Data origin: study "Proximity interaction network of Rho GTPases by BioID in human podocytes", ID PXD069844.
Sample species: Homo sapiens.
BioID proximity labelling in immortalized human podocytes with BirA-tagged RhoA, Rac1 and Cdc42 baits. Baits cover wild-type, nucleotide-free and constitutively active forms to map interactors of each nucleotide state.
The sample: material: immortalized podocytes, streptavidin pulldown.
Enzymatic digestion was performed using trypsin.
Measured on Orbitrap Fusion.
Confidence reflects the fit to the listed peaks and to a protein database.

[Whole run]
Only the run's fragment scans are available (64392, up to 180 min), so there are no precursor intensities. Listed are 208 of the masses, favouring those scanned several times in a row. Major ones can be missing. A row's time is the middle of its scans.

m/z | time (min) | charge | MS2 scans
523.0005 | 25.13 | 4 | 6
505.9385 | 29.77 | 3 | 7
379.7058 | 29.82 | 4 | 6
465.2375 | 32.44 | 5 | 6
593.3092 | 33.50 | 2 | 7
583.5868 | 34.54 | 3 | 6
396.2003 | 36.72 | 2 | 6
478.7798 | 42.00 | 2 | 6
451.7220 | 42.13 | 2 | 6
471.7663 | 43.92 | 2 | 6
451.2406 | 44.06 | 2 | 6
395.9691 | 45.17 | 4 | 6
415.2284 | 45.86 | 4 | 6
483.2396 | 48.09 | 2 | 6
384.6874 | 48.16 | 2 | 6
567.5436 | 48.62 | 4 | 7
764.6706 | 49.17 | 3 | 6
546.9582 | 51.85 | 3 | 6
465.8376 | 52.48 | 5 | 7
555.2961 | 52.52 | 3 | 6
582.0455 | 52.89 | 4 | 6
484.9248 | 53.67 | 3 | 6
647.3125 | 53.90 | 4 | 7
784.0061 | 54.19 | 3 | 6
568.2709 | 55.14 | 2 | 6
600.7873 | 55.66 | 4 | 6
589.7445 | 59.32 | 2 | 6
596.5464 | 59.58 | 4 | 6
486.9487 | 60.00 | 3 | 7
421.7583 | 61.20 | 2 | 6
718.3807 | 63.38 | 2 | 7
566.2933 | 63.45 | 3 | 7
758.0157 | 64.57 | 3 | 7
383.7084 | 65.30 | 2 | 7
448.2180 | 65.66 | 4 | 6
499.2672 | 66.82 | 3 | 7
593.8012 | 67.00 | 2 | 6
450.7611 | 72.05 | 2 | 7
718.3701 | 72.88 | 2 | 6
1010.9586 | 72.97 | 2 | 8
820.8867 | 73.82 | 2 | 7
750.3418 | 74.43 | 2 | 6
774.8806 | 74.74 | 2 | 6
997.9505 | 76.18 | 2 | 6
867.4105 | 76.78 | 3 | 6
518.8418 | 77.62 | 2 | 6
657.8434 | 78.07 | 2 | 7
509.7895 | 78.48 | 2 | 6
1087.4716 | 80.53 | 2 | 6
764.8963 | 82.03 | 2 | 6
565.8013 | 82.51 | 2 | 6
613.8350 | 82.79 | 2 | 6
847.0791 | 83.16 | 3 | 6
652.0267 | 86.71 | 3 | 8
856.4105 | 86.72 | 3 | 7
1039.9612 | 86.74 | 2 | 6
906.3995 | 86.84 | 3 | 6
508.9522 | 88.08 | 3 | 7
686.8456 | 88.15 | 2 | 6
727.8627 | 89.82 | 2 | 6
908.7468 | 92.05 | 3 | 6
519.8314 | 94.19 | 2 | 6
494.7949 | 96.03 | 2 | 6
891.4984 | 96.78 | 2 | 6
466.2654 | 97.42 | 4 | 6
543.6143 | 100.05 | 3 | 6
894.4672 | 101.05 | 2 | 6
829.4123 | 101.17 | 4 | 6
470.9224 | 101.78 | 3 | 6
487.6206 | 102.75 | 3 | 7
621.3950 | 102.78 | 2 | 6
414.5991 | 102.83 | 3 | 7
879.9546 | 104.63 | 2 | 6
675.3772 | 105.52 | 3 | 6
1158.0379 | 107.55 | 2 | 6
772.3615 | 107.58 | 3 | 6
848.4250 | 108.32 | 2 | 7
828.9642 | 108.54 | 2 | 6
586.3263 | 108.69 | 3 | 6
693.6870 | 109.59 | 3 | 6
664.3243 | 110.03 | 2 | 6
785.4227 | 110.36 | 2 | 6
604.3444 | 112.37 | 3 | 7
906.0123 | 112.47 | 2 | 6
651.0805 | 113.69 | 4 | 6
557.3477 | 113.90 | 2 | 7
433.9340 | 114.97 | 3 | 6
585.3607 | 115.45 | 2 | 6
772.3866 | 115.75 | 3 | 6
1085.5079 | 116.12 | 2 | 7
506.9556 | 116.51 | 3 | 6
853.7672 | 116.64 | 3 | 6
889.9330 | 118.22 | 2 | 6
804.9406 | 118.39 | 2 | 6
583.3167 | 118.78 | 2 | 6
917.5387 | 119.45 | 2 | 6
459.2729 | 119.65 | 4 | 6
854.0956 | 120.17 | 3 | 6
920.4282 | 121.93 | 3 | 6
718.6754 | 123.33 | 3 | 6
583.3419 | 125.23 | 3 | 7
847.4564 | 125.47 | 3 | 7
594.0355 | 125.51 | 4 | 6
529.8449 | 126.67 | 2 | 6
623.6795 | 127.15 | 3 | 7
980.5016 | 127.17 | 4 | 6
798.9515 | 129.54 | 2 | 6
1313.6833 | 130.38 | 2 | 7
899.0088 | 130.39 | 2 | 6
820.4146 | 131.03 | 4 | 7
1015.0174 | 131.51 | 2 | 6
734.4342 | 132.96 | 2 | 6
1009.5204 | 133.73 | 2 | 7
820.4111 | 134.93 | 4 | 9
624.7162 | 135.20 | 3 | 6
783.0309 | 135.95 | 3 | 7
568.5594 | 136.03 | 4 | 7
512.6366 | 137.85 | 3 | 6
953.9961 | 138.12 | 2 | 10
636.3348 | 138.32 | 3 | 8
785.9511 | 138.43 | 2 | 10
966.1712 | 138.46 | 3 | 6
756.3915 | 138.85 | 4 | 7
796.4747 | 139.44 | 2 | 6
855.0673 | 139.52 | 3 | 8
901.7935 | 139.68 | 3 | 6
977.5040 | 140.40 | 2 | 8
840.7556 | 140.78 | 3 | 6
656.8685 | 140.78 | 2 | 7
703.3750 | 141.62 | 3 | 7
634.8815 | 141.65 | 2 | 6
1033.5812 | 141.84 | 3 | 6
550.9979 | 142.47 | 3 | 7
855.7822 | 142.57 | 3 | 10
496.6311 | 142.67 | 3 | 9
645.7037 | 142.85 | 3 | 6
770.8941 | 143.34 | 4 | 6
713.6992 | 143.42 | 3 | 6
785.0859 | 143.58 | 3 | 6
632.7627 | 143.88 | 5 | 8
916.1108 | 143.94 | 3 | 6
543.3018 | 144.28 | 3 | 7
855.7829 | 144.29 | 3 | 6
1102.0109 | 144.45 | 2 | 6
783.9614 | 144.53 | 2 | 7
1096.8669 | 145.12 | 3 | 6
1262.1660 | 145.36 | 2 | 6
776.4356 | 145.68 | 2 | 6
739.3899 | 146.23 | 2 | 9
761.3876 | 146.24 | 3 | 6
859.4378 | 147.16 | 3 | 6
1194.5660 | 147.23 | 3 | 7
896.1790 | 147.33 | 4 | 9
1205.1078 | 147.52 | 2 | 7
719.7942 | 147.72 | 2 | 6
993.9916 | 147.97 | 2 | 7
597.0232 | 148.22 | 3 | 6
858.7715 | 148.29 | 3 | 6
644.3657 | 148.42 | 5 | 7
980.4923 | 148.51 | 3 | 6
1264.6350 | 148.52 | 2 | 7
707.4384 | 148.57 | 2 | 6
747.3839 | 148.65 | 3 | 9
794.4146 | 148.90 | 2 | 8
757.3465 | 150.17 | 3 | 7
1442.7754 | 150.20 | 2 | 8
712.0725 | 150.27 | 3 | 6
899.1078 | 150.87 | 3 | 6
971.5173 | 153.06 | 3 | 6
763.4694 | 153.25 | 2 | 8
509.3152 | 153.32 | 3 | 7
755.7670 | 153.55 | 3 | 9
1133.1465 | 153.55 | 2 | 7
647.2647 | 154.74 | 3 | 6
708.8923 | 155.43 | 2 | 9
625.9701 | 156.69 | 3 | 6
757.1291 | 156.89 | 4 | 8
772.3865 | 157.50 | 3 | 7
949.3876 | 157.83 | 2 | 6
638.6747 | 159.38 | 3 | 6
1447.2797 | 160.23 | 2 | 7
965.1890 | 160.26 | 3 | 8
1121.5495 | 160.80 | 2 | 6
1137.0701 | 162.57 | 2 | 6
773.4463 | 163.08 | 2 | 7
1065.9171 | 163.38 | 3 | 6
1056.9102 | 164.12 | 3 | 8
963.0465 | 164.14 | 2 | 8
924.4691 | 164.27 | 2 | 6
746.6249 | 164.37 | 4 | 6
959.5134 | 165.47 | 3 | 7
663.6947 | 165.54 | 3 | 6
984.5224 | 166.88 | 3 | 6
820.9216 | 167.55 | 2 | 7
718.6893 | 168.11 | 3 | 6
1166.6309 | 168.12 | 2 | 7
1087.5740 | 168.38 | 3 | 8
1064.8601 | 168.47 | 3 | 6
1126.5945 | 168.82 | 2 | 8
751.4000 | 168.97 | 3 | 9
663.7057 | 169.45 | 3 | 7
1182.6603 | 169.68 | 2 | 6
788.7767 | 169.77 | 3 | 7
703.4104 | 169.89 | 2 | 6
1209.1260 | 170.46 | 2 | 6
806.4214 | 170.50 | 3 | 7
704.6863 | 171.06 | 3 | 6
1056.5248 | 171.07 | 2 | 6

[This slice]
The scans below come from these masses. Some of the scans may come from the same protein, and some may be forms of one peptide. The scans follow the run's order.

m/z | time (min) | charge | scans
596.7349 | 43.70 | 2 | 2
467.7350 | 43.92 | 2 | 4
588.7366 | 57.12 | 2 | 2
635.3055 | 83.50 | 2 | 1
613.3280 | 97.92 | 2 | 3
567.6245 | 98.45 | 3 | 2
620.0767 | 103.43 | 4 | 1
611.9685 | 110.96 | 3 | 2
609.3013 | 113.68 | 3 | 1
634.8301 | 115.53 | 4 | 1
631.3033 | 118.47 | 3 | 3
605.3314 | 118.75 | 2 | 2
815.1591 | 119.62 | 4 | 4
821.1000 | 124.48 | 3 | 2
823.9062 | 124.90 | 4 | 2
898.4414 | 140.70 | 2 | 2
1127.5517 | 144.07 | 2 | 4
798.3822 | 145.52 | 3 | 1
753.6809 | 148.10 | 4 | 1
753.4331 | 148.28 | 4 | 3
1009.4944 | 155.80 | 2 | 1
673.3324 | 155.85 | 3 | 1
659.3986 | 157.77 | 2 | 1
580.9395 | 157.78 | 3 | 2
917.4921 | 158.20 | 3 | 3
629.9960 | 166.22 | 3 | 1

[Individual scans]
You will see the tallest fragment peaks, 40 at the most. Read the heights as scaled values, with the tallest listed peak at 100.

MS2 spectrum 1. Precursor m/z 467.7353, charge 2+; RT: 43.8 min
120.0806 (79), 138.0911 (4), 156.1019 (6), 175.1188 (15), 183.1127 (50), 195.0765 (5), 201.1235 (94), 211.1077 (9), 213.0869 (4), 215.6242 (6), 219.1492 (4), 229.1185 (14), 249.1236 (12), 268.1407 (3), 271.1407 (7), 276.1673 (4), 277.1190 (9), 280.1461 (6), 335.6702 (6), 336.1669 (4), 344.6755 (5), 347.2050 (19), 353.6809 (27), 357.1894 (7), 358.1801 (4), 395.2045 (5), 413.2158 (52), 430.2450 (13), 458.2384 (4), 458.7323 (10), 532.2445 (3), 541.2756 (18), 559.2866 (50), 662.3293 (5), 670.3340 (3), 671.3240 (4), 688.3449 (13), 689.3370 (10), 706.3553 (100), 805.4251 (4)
Best hit: EVFET(-18.01)ATR, 90%
Ion assignments:
120.0806 79 Imm-F
138.0911 4 ?
156.1019 6 ?
175.1188 15 y1
183.1127 50 ?
195.0765 5 internal ET(-18.01)-H2O
201.1235 94 a2
211.1077 9 b2-H2O
213.0869 4 internal ET(-18.01)
215.6242 6 y4^2
219.1492 4 ?
229.1185 14 b2
249.1236 12 internal FE-CO
268.1407 3 ?
271.1407 7 y5-H2O^2
276.1673 4 y2
277.1190 9 internal FE
280.1461 6 y5^2
335.6702 6 ?
336.1669 4 ?
344.6755 5 y6-H2O^2
347.2050 19 y3
353.6809 27 y6^2
357.1894 7 ?
358.1801 4 b3-H2O
395.2045 5 ?
413.2158 52 y4-NH3
430.2450 13 y4
458.2384 4 ?
458.7323 10 prec-H2O^2
532.2445 3 ?
541.2756 18 y5-H2O
559.2866 50 y5
662.3293 5 ?
670.3340 3 ?
671.3240 4 ?
688.3449 13 y6-H2O
689.3370 10 y6-NH3
706.3553 100 y6
805.4251 4 y7

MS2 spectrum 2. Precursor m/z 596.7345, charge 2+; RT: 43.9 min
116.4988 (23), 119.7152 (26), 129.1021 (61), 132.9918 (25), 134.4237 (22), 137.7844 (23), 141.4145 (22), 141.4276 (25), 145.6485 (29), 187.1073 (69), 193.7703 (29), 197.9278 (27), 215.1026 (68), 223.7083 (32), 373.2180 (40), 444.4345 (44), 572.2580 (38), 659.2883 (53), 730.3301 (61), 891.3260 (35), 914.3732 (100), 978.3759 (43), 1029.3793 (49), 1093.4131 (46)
Best hit: VDSC(+58.01)ASM(+15.99)YSR, 99%
Ion assignments:
116.4988 23 ?
119.7152 26 ?
129.1021 61 ?
132.9918 25 ?
134.4237 22 ?
137.7844 23 ?
141.4145 22 ?
141.4276 25 ?
145.6485 29 ?
187.1073 69 a2
193.7703 29 ?
197.9278 27 ?
215.1026 68 b2
223.7083 32 ?
373.2180 40 ?
444.4345 44 ?
572.2580 38 y4
659.2883 53 y5
730.3301 61 y6
891.3260 35 y7
914.3732 100 y8-CH4SO
978.3759 43 y8
1029.3793 49 ?
1093.4131 46 y9

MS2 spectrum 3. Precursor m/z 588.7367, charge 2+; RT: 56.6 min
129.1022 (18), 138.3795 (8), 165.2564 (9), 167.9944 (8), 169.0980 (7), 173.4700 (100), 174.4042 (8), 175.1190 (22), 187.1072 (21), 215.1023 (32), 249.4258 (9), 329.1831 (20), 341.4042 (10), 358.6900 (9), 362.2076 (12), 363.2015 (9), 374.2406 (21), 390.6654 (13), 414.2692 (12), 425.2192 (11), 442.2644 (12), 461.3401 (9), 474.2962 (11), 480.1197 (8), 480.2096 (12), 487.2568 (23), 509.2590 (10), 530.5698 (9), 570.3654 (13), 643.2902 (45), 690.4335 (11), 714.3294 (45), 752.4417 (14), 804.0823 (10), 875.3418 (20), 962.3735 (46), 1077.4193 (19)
Against scan 2, the neutral mass is about 16.00 Da lighter. Shared peaks include scan 2's b2. Moved by the same mass: scan 2's y5 to 643.2902, y6 to 714.3294, y7 to 875.3418, y8 to 962.3735.
Best hit: VDSC(+58.01)ASMYSR, 99%
Ion assignments:
129.1022 18 ?
138.3795 8 ?
165.2564 9 ?
167.9944 8 ?
169.0980 7 ?
173.4700 100 ?
174.4042 8 ?
175.1190 22 y1
187.1072 21 a2
215.1023 32 b2
249.4258 9 ?
329.1831 20 ?
341.4042 10 ?
358.6900 9 ?
362.2076 12 ?
363.2015 9 ?
374.2406 21 ?
390.6654 13 ?
414.2692 12 ?
425.2192 11 y3
442.2644 12 ?
461.3401 9 ?
474.2962 11 ?
480.1197 8 ?
480.2096 12 ?
487.2568 23 ?
509.2590 10 ?
530.5698 9 ?
570.3654 13 ?
643.2902 45 y5
690.4335 11 ?
714.3294 45 y6
752.4417 14 ?
804.0823 10 ?
875.3418 20 y7
962.3735 46 y8
1077.4193 19 ?

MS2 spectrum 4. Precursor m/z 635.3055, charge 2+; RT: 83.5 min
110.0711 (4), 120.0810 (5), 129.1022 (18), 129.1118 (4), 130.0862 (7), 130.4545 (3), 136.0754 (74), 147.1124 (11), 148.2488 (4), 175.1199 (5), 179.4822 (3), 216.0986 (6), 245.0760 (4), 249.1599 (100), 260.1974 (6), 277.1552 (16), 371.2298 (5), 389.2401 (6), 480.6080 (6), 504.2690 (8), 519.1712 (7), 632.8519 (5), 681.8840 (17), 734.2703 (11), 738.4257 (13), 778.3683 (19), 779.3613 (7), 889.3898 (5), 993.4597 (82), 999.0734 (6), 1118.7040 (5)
Best hit: YISQC(+58.01)IDEIK, 99%
Ion assignments:
110.0711 4 ?
120.0810 5 ?
129.1022 18 y1-H2O
129.1118 4 ?
130.0862 7 y1-NH3
130.4545 3 ?
136.0754 74 Imm-Y
147.1124 11 y1
148.2488 4 ?
175.1199 5 ?
179.4822 3 ?
216.0986 6 internal SQ
245.0760 4 internal DE
249.1599 100 a2
260.1974 6 y2
277.1552 16 b2
371.2298 5 y3-H2O
389.2401 6 y3
480.6080 6 ?
504.2690 8 y4
519.1712 7 ?
632.8519 5 ?
681.8840 17 ?
734.2703 11 ?
738.4257 13 ?
778.3683 19 y6
779.3613 7 ?
889.3898 5 y7-NH3
993.4597 82 y8
999.0734 6 ?
1118.7040 5 ?

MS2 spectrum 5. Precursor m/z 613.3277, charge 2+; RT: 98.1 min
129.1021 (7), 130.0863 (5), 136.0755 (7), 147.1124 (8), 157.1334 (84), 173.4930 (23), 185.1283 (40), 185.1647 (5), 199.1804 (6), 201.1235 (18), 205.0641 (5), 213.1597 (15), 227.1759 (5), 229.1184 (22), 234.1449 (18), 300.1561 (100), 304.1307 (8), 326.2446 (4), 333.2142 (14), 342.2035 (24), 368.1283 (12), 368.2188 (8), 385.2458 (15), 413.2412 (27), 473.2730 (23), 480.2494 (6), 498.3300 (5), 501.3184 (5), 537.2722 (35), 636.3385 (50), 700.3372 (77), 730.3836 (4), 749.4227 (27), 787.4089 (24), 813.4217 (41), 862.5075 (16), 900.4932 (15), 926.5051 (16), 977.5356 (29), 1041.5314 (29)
Best hit: ALDLLYGM(+15.99)VSK, 99%
Ion assignments:
129.1021 7 y1-H2O
130.0863 5 y1-NH3
136.0755 7 Imm-Y
147.1124 8 y1
157.1334 84 a2
173.4930 23 ?
185.1283 40 b2
185.1647 5 ?
199.1804 6 internal LL-CO
201.1235 18 internal LD-CO
205.0641 5 internal GM(+15.99)
213.1597 15 ?
227.1759 5 internal LL
229.1184 22 internal LD
234.1449 18 y2
300.1561 100 b3
304.1307 8 internal GM(+15.99)V
326.2446 4 ?
333.2142 14 y3
342.2035 24 internal LDL
368.1283 12 internal YGM(+15.99)
368.2188 8 ?
385.2458 15 a4
413.2412 27 b4
473.2730 23 y5-CH4SO
480.2494 6 y4
498.3300 5 ?
501.3184 5 ?
537.2722 35 y5
636.3385 50 y6-CH4SO
700.3372 77 y6
730.3836 4 ?
749.4227 27 y7-CH4SO
787.4089 24 ?
813.4217 41 y7
862.5075 16 y8-CH4SO
900.4932 15 ?
926.5051 16 y8
977.5356 29 y9-CH4SO
1041.5314 29 y9

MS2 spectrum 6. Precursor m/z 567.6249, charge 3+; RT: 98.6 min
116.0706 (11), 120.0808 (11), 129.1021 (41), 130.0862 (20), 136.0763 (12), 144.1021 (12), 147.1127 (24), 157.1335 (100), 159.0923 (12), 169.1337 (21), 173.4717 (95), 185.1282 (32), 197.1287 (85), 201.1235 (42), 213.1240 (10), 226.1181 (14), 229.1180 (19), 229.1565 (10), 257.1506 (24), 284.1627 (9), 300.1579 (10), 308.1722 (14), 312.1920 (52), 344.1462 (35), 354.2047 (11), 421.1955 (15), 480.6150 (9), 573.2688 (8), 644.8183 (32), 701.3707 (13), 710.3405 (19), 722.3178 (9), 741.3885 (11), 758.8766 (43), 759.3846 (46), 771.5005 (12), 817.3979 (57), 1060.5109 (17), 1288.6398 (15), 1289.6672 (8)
Best hit: no confident match

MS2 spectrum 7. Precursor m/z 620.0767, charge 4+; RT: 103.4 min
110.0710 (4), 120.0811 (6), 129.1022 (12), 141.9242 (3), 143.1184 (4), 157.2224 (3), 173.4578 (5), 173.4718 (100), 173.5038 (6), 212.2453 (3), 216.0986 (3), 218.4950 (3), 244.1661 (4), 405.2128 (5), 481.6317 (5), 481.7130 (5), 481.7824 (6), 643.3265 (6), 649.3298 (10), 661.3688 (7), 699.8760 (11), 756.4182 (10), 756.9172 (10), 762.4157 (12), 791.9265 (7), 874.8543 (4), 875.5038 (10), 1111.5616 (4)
Best hit: KFAVSQM(+15.99)SALLDSAHLLASSTQR, 90%
Ion assignments:
110.0710 4 Imm-H
120.0811 6 Imm-F
129.1022 12 ?
141.9242 3 ?
143.1184 4 ?
157.2224 3 ?
173.4578 5 ?
173.4718 100 ?
173.5038 6 ?
212.2453 3 ?
216.0986 3 ?
218.4950 3 ?
244.1661 4 ?
405.2128 5 internal FAVS
481.6317 5 ?
481.7130 5 ?
481.7824 6 ?
643.3265 6 y12^2
649.3298 10 y6
661.3688 7 b6
699.8760 11 y13^2
756.4182 10 y14^2
756.9172 10 y14^2 13C
762.4157 12 y7
791.9265 7 y15^2
874.8543 4 ?
875.5038 10 y8
1111.5616 4 ?

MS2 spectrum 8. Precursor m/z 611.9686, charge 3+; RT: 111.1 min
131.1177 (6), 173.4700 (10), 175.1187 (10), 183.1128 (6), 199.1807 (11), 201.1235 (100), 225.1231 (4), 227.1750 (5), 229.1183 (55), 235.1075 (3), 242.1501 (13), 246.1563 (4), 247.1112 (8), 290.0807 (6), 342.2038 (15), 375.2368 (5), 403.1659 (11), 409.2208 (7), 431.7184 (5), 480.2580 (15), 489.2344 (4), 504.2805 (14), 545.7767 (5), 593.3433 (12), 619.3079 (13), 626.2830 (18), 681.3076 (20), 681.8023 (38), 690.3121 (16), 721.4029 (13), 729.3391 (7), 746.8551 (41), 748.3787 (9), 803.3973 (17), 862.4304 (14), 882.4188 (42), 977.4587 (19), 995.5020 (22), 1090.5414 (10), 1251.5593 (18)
Best hit: DLILQC(+58.01)LDDKDESIR, 99%
Ion assignments:
131.1177 6 ?
173.4700 10 ?
175.1187 10 y1
183.1128 6 ?
199.1807 11 internal LI-CO
201.1235 100 a2
225.1231 4 ?
227.1750 5 internal LI
229.1183 55 b2
235.1075 3 ?
242.1501 13 internal LQ
246.1563 4 ?
247.1112 8 ?
290.0807 6 internal QC(+58.01)
342.2038 15 b3
375.2368 5 y3
403.1659 11 internal LQC(+58.01)
409.2208 7 ?
431.7184 5 y7^2
480.2580 15 ?
489.2344 4 y8^2
504.2805 14 y4
545.7767 5 y9^2
593.3433 12 ?
619.3079 13 y5
626.2830 18 y10^2
681.3076 20 y11-H2O^2
681.8023 38 y11-NH3^2
690.3121 16 y11^2
721.4029 13 ?
729.3391 7 ?
746.8551 41 y12^2
748.3787 9 ?
803.3973 17 y13^2
862.4304 14 y7
882.4188 42 ?
977.4587 19 y8
995.5020 22 ?
1090.5414 10 y9
1251.5593 18 y10

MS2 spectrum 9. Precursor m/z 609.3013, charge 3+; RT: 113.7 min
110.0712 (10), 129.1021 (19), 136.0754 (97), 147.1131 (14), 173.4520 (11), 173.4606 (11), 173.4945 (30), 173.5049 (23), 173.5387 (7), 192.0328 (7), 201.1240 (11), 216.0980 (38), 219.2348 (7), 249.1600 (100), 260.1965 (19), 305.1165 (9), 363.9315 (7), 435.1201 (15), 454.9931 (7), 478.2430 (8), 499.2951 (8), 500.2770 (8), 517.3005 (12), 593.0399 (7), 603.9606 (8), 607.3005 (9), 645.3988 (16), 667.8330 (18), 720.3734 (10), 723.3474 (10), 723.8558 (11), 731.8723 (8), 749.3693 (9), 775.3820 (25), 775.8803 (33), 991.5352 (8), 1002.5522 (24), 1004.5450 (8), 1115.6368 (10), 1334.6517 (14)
Best hit: unidentified

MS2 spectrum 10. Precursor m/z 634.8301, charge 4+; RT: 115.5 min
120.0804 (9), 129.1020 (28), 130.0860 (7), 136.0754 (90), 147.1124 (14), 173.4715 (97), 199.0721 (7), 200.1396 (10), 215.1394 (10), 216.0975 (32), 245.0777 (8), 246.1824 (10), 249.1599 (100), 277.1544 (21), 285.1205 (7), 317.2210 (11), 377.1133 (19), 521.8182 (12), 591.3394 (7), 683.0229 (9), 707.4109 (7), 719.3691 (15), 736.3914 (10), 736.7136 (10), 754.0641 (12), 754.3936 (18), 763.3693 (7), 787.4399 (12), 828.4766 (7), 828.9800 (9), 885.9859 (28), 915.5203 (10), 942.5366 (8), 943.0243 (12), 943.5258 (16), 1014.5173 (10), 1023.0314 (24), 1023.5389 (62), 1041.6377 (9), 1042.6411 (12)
Best hit: YISQC(+58.01)IDEIKQELKQDNIAVK, 99%
Ion assignments:
120.0804 9 ?
129.1020 28 y1-H2O
130.0860 7 y1-NH3
136.0754 90 Imm-Y
147.1124 14 y1
173.4715 97 ?
199.0721 7 ?
200.1396 10 ?
215.1394 10 ?
216.0975 32 internal SQ
245.0777 8 internal DE
246.1824 10 y2
249.1599 100 a2
277.1544 21 b2
285.1205 7 ?
317.2210 11 y3
377.1133 19 internal SQC(+58.01)
521.8182 12 ?
591.3394 7 ?
683.0229 9 ?
707.4109 7 y12^2
719.3691 15 ?
736.3914 10 ?
736.7136 10 ?
754.0641 12 y19^3
754.3936 18 y19^3 13C
763.3693 7 ?
787.4399 12 y7
828.4766 7 y14^2
828.9800 9 y14^2 13C
885.9859 28 y15^2
915.5203 10 y8
942.5366 8 y16^2
943.0243 12 ?
943.5258 16 ?
1014.5173 10 y17-NH3^2
1023.0314 24 y17^2
1023.5389 62 ?
1041.6377 9 ?
1042.6411 12 ?

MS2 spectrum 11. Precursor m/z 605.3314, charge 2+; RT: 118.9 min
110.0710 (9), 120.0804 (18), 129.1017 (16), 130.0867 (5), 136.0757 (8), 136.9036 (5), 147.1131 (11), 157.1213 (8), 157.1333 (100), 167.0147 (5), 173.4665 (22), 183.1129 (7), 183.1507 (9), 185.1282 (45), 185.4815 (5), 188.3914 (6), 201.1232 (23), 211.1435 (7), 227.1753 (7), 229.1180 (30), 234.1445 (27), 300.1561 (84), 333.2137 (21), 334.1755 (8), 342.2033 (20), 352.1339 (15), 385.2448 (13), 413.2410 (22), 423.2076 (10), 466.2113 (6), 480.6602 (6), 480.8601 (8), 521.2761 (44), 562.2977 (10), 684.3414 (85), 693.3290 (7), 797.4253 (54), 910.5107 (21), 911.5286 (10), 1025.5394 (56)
Against scan 5, the neutral mass is about 15.99 Da lighter. The peaks in common include that scan's b2, b3, b4, y1, y2 and y3. Shifted by that mass: scan 5's y5 to 521.2761, y6 to 684.3414, y7 to 797.4253, y8 to 910.5107, y9 to 1025.5394.
Best hit: ALDLLYGMVSK, 99%
Ion assignments:
110.0710 9 ?
120.0804 18 ?
129.1017 16 y1-H2O
130.0867 5 y1-NH3
136.0757 8 Imm-Y
136.9036 5 ?
147.1131 11 y1
157.1213 8 ?
157.1333 100 a2
167.0147 5 ?
173.4665 22 ?
183.1129 7 ?
183.1507 9 ?
185.1282 45 b2
185.4815 5 ?
188.3914 6 ?
201.1232 23 internal LD-CO
211.1435 7 ?
227.1753 7 internal LL
229.1180 30 internal LD
234.1445 27 y2
300.1561 84 b3
333.2137 21 y3
334.1755 8 internal LYG
342.2033 20 internal LDL
352.1339 15 internal YGM
385.2448 13 a4
413.2410 22 b4
423.2076 10 ?
466.2113 6 ?
480.6602 6 ?
480.8601 8 ?
521.2761 44 y5
562.2977 10 ?
684.3414 85 y6
693.3290 7 ?
797.4253 54 y7
910.5107 21 y8
911.5286 10 ?
1025.5394 56 y9

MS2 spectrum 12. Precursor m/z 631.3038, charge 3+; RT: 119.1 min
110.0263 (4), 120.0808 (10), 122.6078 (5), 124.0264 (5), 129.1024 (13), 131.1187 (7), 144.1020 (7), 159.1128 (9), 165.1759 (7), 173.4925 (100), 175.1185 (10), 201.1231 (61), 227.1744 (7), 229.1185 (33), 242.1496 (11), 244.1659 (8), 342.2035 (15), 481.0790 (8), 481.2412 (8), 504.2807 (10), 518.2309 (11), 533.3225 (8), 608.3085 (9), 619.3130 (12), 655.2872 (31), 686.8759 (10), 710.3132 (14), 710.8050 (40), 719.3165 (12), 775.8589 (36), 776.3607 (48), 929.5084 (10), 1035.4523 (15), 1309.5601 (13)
Compared with scan 8, this peptide measures about 58.01 Da heavier. Shared peaks include that scan's b2, b3, y1, y4 and y5. Moved by the same mass, divided by the ion's charge: that scan's y8 to 1035.4523, y8^2 to 518.2309, y10 to 1309.5601, y10^2 to 655.2872, y11^2 to 719.3165.
Best hit: DLILQC(+58.01)LDDK(+58.01)DESIR, 70%; else something unlisted, 30%
Ion assignments:
110.0263 4 ?
120.0808 10 ?
122.6078 5 ?
124.0264 5 ?
129.1024 13 ?
131.1187 7 ?
144.1020 7 ?
159.1128 9 ?
165.1759 7 ?
173.4925 100 ?
175.1185 10 y1
201.1231 61 a2
227.1744 7 internal LI
229.1185 33 b2
242.1496 11 internal LQ
244.1659 8 ?
342.2035 15 b3
481.0790 8 ?
481.2412 8 ?
504.2807 10 y4
518.2309 11 y8^2
533.3225 8 ?
608.3085 9 ?
619.3130 12 y5
655.2872 31 y10^2
686.8759 10 ?
710.3132 14 y11-H2O^2
710.8050 40 y11-NH3^2
719.3165 12 y11^2
775.8589 36 y12^2
776.3607 48 y12^2 13C
929.5084 10 ?
1035.4523 15 y8
1309.5601 13 y10

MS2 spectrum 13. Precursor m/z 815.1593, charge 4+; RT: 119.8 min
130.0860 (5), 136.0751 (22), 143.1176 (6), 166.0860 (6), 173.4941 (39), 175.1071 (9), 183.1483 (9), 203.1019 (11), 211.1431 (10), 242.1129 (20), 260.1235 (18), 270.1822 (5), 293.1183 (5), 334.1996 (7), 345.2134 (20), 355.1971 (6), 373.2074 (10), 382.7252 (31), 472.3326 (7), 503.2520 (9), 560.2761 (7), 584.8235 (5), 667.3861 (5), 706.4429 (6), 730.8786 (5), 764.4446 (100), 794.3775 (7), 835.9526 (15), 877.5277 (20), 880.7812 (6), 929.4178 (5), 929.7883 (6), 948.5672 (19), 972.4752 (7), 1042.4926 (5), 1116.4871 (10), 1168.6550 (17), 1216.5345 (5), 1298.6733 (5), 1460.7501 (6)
Best hit: none found

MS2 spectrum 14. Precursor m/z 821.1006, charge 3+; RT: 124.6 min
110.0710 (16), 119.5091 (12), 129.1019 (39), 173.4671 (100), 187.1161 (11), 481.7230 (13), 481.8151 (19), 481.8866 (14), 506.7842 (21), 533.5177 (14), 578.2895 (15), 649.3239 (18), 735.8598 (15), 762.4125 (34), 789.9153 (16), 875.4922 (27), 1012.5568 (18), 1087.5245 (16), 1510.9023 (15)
Relative to scan 7, the neutral mass is about 16.00 Da lighter. Shared peaks include scan 7's y6, y7 and y8.
Best hit: KFAVSQMSALLDSAHLLASSTQR, 60%; else something unlisted, 40%
Ion assignments:
110.0710 16 Imm-H
119.5091 12 ?
129.1019 39 ?
173.4671 100 ?
187.1161 11 ?
481.7230 13 ?
481.8151 19 ?
481.8866 14 ?
506.7842 21 y9^2
533.5177 14 ?
578.2895 15 y5
649.3239 18 y6
735.8598 15 ?
762.4125 34 y7
789.9153 16 ?
875.4922 27 y8
1012.5568 18 y9
1087.5245 16 ?
1510.9023 15 ?

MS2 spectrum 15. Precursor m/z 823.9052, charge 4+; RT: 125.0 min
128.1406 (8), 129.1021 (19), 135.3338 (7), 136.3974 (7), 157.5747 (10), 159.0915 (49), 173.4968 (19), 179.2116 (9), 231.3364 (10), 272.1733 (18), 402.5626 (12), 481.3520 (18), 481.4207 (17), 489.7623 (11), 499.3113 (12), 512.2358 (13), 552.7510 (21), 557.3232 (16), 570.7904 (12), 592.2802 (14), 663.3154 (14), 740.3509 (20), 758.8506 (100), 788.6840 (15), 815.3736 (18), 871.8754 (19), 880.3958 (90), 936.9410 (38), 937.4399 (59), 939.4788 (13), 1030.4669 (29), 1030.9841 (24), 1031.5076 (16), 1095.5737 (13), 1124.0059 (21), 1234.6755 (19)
Best hit: KVPVPEGLDLDAWINEPLSDSESEDERPR, 90%
Ion assignments:
128.1406 8 ?
129.1021 19 ?
135.3338 7 ?
136.3974 7 ?
157.5747 10 ?
159.0915 49 Imm-W
173.4968 19 ?
179.2116 9 ?
231.3364 10 ?
272.1733 18 y2
402.5626 12 ?
481.3520 18 ?
481.4207 17 ?
489.7623 11 ?
499.3113 12 ?
512.2358 13 internal PEGLD
552.7510 21 y9^2
557.3232 16 y4
570.7904 12 ?
592.2802 14 ?
663.3154 14 ?
740.3509 20 ?
758.8506 100 y13^2
788.6840 15 ?
815.3736 18 ?
871.8754 19 y15-NH3^2
880.3958 90 y15^2
936.9410 38 y16^2
937.4399 59 y16^2 13C
939.4788 13 ?
1030.4669 29 ?
1030.9841 24 ?
1031.5076 16 ?
1095.5737 13 ?
1124.0059 21 ?
1234.6755 19 b12

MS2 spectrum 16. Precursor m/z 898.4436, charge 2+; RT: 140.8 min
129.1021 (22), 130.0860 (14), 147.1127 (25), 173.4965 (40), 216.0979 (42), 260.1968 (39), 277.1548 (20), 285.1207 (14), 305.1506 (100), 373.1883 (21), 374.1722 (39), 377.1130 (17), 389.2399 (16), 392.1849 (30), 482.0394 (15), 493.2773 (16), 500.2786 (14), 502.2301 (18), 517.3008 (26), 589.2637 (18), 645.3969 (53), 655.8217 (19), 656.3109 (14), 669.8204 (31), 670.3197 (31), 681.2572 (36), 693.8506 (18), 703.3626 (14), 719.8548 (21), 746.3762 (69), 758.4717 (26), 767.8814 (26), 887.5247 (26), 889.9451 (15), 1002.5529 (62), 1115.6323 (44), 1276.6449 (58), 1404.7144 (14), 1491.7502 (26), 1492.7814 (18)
Relative to scan 4, the neutral mass is about 526.28 Da heavier. Recurring here: that scan's y1, y2 and y3.
Best hit: (+27.99)-YISQC(+58.01)IDEIKQELK, 90%
Ion assignments:
129.1021 22 y1-H2O
130.0860 14 y1-NH3
147.1127 25 y1
173.4965 40 ?
216.0979 42 internal SQ
260.1968 39 y2
277.1548 20 a2
285.1207 14 ?
305.1506 100 b2
373.1883 21 ?
374.1722 39 b3-H2O
377.1130 17 internal SQC(+58.01)
389.2399 16 y3
392.1849 30 b3
482.0394 15 ?
493.2773 16 ?
500.2786 14 y4-NH3
502.2301 18 b4-H2O
517.3008 26 y4
589.2637 18 ?
645.3969 53 y5
655.8217 19 ?
656.3109 14 ?
669.8204 31 ?
670.3197 31 ?
681.2572 36 b5
693.8506 18 y11-H2O^2
703.3626 14 ?
719.8548 21 ?
746.3762 69 y12^2
758.4717 26 y6
767.8814 26 ?
887.5247 26 y7
889.9451 15 prec-NH3^2
1002.5529 62 y8
1115.6323 44 y9
1276.6449 58 y10
1404.7144 14 y11
1491.7502 26 y12
1492.7814 18 ?

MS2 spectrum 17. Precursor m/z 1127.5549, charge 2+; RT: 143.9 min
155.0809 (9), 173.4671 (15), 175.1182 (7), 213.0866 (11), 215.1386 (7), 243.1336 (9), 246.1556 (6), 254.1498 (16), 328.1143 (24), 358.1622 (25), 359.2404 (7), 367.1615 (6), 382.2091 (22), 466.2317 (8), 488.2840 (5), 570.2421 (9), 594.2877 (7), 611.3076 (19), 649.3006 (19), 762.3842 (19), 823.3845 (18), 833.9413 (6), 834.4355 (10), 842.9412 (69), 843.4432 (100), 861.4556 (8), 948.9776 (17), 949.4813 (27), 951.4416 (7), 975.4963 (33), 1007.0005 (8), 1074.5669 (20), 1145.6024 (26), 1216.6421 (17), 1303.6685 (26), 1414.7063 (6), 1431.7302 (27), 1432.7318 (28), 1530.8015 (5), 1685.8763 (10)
Best hit: LEDPDPGVQSAAVNVIC(+58.01)ELAR, 99%
Ion assignments:
155.0809 9 internal PG
173.4671 15 ?
175.1182 7 y1
213.0866 11 internal DP
215.1386 7 a2
243.1336 9 b2
246.1556 6 y2
254.1498 16 internal PGV
328.1143 24 internal DPD
358.1622 25 b3
359.2404 7 y3
367.1615 6 internal PDPG
382.2091 22 internal PGVQ
466.2317 8 internal PDPGV
488.2840 5 y4
570.2421 9 b5
594.2877 7 internal PDPGVQ
611.3076 19 ?
649.3006 19 y5
762.3842 19 y6
823.3845 18 b8
833.9413 6 y16-H2O^2
834.4355 10 y16-NH3^2
842.9412 69 y16^2
843.4432 100 y7-H2O
861.4556 8 y7
948.9776 17 y18^2
949.4813 27 y18^2 13C
951.4416 7 b9
975.4963 33 y8
1007.0005 8 ?
1074.5669 20 y9
1145.6024 26 y10
1216.6421 17 y11
1303.6685 26 y12
1414.7063 6 y13-NH3
1431.7302 27 y13
1432.7318 28 y13 13C
1530.8015 5 y14
1685.8763 10 ?

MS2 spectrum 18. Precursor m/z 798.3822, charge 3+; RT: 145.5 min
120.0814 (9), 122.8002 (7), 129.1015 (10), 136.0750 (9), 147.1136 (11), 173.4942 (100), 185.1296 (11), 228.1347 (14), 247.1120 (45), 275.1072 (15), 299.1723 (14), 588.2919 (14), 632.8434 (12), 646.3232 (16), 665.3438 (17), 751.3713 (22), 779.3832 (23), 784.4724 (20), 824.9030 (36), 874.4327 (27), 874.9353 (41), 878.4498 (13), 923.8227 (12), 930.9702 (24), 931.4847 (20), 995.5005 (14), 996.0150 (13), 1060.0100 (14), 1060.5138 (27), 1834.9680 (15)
Best hit: C(+58.01)LEELVFGDVENDEDALLRR, 90%
Ion assignments:
120.0814 9 Imm-F
122.8002 7 ?
129.1015 10 ?
136.0750 9 ?
147.1136 11 ?
173.4942 100 ?
185.1296 11 ?
228.1347 14 ?
247.1120 45 a2
275.1072 15 b2
299.1723 14 ?
588.2919 14 ?
632.8434 12 ?
646.3232 16 ?
665.3438 17 y11^2
751.3713 22 y13^2
779.3832 23 ?
784.4724 20 ?
824.9030 36 y14^2
874.4327 27 y15^2
874.9353 41 y15^2 13C
878.4498 13 ?
923.8227 12 ?
930.9702 24 y16^2
931.4847 20 ?
995.5005 14 y17^2
996.0150 13 ?
1060.0100 14 y18^2
1060.5138 27 y18^2 13C
1834.9680 15 ?

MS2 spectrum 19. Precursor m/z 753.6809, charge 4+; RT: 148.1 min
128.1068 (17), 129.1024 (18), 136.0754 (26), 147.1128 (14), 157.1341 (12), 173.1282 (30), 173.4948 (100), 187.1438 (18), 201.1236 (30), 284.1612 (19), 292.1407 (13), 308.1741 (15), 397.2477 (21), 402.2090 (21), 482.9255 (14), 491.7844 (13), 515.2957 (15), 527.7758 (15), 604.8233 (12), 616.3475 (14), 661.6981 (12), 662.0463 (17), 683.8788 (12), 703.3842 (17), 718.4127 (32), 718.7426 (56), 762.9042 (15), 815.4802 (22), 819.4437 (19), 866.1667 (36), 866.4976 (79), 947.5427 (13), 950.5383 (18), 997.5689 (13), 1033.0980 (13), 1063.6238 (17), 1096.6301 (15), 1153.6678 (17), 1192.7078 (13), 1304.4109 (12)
Best hit: VTTLPGHIQAVYVQN(+0.98)VVKLYASILQQK, 75%; else VTTLPGHIQAVYVQ(+0.98)NVVKLYASILQQK, 15%; else something unlisted, 10%
The peaks do not settle the modification site.
Ion assignments under the best match:
128.1068 17 ?
129.1024 18 y1-H2O
136.0754 26 Imm-Y
147.1128 14 y1
157.1341 12 ?
173.1282 30 a2
173.4948 100 ?
187.1438 18 ?
201.1236 30 b2
284.1612 19 b3-H2O
292.1407 13 internal PGH
308.1741 15 internal GHI
397.2477 21 b4-H2O
402.2090 21 ?
482.9255 14 ?
491.7844 13 ?
515.2957 15 ?
527.7758 15 ?
604.8233 12 ?
616.3475 14 ?
661.6981 12 ?
662.0463 17 ?
683.8788 12 ?
703.3842 17 ?
718.4127 32 ?
718.7426 56 ?
762.9042 15 ?
815.4802 22 ?
819.4437 19 ?
866.1667 36 ?
866.4976 79 y15^2
947.5427 13 b9
950.5383 18 y8
997.5689 13 y17^2
1033.0980 13 y18^2
1063.6238 17 y9
1096.6301 15 ?
1153.6678 17 y20^2
1192.7078 13 ?
1304.4109 12 ?

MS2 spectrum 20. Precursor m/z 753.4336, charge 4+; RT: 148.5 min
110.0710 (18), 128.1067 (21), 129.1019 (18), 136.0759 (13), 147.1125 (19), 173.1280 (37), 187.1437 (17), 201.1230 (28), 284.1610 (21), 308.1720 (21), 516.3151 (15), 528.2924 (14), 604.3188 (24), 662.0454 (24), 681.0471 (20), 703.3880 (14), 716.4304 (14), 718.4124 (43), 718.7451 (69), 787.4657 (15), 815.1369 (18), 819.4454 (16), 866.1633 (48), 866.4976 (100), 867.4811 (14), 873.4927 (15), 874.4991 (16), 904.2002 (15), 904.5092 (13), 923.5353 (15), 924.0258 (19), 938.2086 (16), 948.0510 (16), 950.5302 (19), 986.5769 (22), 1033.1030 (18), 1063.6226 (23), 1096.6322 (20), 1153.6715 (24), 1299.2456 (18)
Best hit: VTTLPGHIQAVYVQNVVKLYASILQQK, 90%
Ion assignments:
110.0710 18 Imm-H
128.1067 21 ?
129.1019 18 y1-H2O
136.0759 13 Imm-Y
147.1125 19 y1
173.1280 37 a2
187.1437 17 ?
201.1230 28 b2
284.1610 21 b3-H2O
308.1720 21 internal GHI
516.3151 15 y4
528.2924 14 ?
604.3188 24 internal PGHIQA
662.0454 24 ?
681.0471 20 ?
703.3880 14 ?
716.4304 14 y6
718.4124 43 ?
718.7451 69 ?
787.4657 15 y7
815.1369 18 ?
819.4454 16 ?
866.1633 48 y23^3
866.4976 100 y23^3 13C
867.4811 14 ?
873.4927 15 ?
874.4991 16 ?
904.2002 15 ?
904.5092 13 ?
923.5353 15 ?
924.0258 19 ?
938.2086 16 ?
948.0510 16 ?
950.5302 19 y8
986.5769 22 ?
1033.1030 18 ?
1063.6226 23 y9
1096.6322 20 y19^2
1153.6715 24 ?
1299.2456 18 ?

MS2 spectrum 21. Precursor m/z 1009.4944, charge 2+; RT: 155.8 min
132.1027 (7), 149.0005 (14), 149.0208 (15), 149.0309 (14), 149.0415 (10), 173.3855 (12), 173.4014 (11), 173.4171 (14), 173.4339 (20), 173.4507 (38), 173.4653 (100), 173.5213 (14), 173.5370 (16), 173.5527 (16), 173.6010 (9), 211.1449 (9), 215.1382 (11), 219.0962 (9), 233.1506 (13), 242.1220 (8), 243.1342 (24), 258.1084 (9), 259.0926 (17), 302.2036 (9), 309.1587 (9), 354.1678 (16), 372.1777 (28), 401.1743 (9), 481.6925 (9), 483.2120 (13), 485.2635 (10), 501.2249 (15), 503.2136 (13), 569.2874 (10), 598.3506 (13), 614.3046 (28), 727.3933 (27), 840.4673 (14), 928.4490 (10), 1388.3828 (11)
Best hit: ELEELLLEASQESGQETL, 90%
Ion assignments:
132.1027 7 y1
149.0005 14 ?
149.0208 15 ?
149.0309 14 ?
149.0415 10 ?
173.3855 12 ?
173.4014 11 ?
173.4171 14 ?
173.4339 20 ?
173.4507 38 ?
173.4653 100 ?
173.5213 14 ?
173.5370 16 ?
173.5527 16 ?
173.6010 9 ?
211.1449 9 ?
215.1382 11 a2
219.0962 9 ?
233.1506 13 y2
242.1220 8 ?
243.1342 24 b2
258.1084 9 ?
259.0926 17 ?
302.2036 9 ?
309.1587 9 ?
354.1678 16 b3-H2O
372.1777 28 b3
401.1743 9 ?
481.6925 9 ?
483.2120 13 b4-H2O
485.2635 10 internal LEEL
501.2249 15 b4
503.2136 13 ?
569.2874 10 ?
598.3506 13 ?
614.3046 28 b5
727.3933 27 b6
840.4673 14 b7
928.4490 10 ?
1388.3828 11 ?

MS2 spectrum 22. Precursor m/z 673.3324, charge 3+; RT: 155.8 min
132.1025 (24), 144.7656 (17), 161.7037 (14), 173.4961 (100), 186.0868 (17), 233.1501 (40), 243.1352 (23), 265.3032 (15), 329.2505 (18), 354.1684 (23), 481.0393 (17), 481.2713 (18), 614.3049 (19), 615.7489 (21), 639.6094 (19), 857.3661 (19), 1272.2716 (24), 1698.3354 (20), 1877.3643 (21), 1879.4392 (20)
Same neutral mass as scan 21, in a different charge state and at about the same time. Recurring here: that scan's b2, b5, y1 and y2.
Best hit: ELEELLLEASQESGQETL, 60%; else something unlisted, 40%
Ion assignments:
132.1025 24 y1
144.7656 17 ?
161.7037 14 ?
173.4961 100 ?
186.0868 17 ?
233.1501 40 y2
243.1352 23 b2
265.3032 15 ?
329.2505 18 ?
354.1684 23 b3-H2O
481.0393 17 ?
481.2713 18 ?
614.3049 19 b5
615.7489 21 ?
639.6094 19 ?
857.3661 19 ?
1272.2716 24 ?
1698.3354 20 ?
1877.3643 21 ?
1879.4392 20 ?

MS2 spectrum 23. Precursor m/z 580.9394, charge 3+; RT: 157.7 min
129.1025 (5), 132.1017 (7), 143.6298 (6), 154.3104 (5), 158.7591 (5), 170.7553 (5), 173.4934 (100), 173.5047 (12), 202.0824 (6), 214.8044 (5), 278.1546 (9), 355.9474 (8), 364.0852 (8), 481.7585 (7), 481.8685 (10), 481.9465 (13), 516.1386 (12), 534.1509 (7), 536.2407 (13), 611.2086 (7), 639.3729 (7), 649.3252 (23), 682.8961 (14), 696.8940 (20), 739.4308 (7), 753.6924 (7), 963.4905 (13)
Best hit: C(+58.01)SDSTLLSNLLEEMK, 90%
Ion assignments:
129.1025 5 y1-H2O
132.1017 7 ?
143.6298 6 ?
154.3104 5 ?
158.7591 5 ?
170.7553 5 ?
173.4934 100 ?
173.5047 12 ?
202.0824 6 ?
214.8044 5 ?
278.1546 9 y2
355.9474 8 ?
364.0852 8 b3
481.7585 7 ?
481.8685 10 ?
481.9465 13 ?
516.1386 12 ?
534.1509 7 b5-H2O
536.2407 13 y4
611.2086 7 ?
639.3729 7 ?
649.3252 23 y5
682.8961 14 ?
696.8940 20 ?
739.4308 7 ?
753.6924 7 ?
963.4905 13 y8

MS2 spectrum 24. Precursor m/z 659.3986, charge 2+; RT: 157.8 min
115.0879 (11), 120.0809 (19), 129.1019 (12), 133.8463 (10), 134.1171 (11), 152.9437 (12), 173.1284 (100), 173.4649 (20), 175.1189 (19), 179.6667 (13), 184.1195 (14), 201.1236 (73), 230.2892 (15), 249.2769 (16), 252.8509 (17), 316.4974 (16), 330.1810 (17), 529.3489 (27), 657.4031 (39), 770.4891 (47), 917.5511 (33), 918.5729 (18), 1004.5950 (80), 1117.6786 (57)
Best hit: TVLSFLQAVLAR, 99%
Ion assignments:
115.0879 11 ?
120.0809 19 Imm-F
129.1019 12 ?
133.8463 10 ?
134.1171 11 ?
152.9437 12 ?
173.1284 100 a2
173.4649 20 ?
175.1189 19 y1
179.6667 13 ?
184.1195 14 ?
201.1236 73 b2
230.2892 15 ?
249.2769 16 ?
252.8509 17 ?
316.4974 16 ?
330.1810 17 ?
529.3489 27 y5
657.4031 39 y6
770.4891 47 y7
917.5511 33 y8
918.5729 18 ?
1004.5950 80 y9
1117.6786 57 y10

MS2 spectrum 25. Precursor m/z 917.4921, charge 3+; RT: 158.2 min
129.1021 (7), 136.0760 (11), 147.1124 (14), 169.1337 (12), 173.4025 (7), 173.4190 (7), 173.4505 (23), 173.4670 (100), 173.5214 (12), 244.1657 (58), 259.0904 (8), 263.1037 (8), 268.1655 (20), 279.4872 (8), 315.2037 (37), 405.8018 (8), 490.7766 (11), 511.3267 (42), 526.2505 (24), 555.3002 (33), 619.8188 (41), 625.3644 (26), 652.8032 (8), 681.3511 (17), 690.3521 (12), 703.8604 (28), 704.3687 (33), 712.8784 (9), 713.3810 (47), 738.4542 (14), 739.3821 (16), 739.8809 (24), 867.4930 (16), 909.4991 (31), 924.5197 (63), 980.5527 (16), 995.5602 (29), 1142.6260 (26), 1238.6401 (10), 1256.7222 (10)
Best hit: LQAK(+58.01)DVPVAEEVSALFAGELNPVAPK, 65%; else something unlisted, 35%
Ion assignments:
129.1021 7 y1-H2O
136.0760 11 ?
147.1124 14 y1
169.1337 12 ?
173.4025 7 ?
173.4190 7 ?
173.4505 23 ?
173.4670 100 ?
173.5214 12 ?
244.1657 58 y2
259.0904 8 ?
263.1037 8 ?
268.1655 20 internal PVA
279.4872 8 ?
315.2037 37 y3
405.8018 8 ?
490.7766 11 b9^2
511.3267 42 y5
526.2505 24 internal PVAEE
555.3002 33 b10^2
619.8188 41 b11^2
625.3644 26 y6
652.8032 8 ?
681.3511 17 ?
690.3521 12 ?
703.8604 28 b13-H2O^2
704.3687 33 b13-H2O^2 13C
712.8784 9 b13^2
713.3810 47 b6
738.4542 14 y7
739.3821 16 b14-H2O^2
739.8809 24 b14-NH3^2
867.4930 16 y8
909.4991 31 b8
924.5197 63 y9
980.5527 16 b9
995.5602 29 y10
1142.6260 26 y11
1238.6401 10 b11
1256.7222 10 ?

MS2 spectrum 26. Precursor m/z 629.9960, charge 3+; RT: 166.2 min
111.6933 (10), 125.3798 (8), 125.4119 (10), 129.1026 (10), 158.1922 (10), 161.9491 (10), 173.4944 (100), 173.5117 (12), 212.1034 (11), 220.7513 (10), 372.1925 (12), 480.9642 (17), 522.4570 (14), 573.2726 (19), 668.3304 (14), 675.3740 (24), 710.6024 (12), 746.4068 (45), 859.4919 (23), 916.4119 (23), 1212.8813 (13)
Best hit: TM(+15.99)PNILDDIIASVVENK, 90%
Ion assignments:
111.6933 10 ?
125.3798 8 ?
125.4119 10 ?
129.1026 10 y1-H2O
158.1922 10 ?
161.9491 10 ?
173.4944 100 ?
173.5117 12 ?
212.1034 11 ?
220.7513 10 ?
372.1925 12 y3-H2O
480.9642 17 ?
522.4570 14 ?
573.2726 19 b5
668.3304 14 internal PNILDD
675.3740 24 y6
710.6024 12 ?
746.4068 45 y7
859.4919 23 y8
916.4119 23 b8
1212.8813 13 ?

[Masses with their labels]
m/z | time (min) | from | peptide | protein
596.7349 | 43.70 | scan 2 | VDSC(+58.01)ASM(+15.99)YSR | AP3D1
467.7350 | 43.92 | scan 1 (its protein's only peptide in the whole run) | EVFET(-18.01)ATR | RHOB (rests on one peptide)
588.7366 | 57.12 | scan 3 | VDSC(+58.01)ASMYSR | AP3D1
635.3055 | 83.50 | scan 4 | YISQC(+58.01)IDEIK | AP3D1
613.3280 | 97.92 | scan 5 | ALDLLYGM(+15.99)VSK | AP3D1
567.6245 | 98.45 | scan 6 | unassigned | -
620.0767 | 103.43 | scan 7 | KFAVSQM(+15.99)SALLDSAHLLASSTQR | AP3D1
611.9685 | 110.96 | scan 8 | DLILQC(+58.01)LDDKDESIR | AP3D1
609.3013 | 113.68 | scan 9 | unassigned | -
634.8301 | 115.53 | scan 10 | YISQC(+58.01)IDEIKQELKQDNIAVK | AP3D1
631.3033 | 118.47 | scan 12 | DLILQC(+58.01)LDDK(+58.01)DESIR (uncertain) | AP3D1, if the peptide is right
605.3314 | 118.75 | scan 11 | ALDLLYGMVSK | AP3D1
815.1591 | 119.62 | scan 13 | unassigned | -
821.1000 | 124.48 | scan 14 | KFAVSQMSALLDSAHLLASSTQR (uncertain) | AP3D1, if the peptide is right
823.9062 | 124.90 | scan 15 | KVPVPEGLDLDAWINEPLSDSESEDERPR | AP3D1
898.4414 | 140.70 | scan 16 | (+27.99)-YISQC(+58.01)IDEIKQELK | AP3D1
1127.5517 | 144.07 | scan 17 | LEDPDPGVQSAAVNVIC(+58.01)ELAR | AP3D1
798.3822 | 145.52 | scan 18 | C(+58.01)LEELVFGDVENDEDALLRR | UTP18
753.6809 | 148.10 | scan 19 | VTTLPGHIQAVYVQN(+0.98)VVKLYASILQQK (site uncertain) | AP3D1
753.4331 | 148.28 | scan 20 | VTTLPGHIQAVYVQNVVKLYASILQQK | AP3D1
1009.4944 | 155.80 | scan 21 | ELEELLLEASQESGQETL | PPP1R37
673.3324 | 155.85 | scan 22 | ELEELLLEASQESGQETL (uncertain) | PPP1R37, if the peptide is right
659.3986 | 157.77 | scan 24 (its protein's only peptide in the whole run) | TVLSFLQAVLAR | MMS22L (rests on one peptide)
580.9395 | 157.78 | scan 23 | C(+58.01)SDSTLLSNLLEEMK | AP3D1
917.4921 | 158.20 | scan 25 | LQAK(+58.01)DVPVAEEVSALFAGELNPVAPK (uncertain) | AP3D1, if the peptide is right
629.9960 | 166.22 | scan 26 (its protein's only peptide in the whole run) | TM(+15.99)PNILDDIIASVVENK | JMJD1C (rests on one peptide)

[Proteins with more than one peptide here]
- Scans 2, 3, 4, 5, 7, 8, 10, 11, 15, 16, 17, 19, 20 and 23: 11 peptides of AP-3 complex subunit delta-1 (AP3D1, O14617). These scans cover residues 35-55, 192-212, 343-357, 360-370, 453-475, 511-537, 614-642, 1100-1109 and 1133-1147 of its 1153 residues. Scans 12, 14 and 25 may belong here too.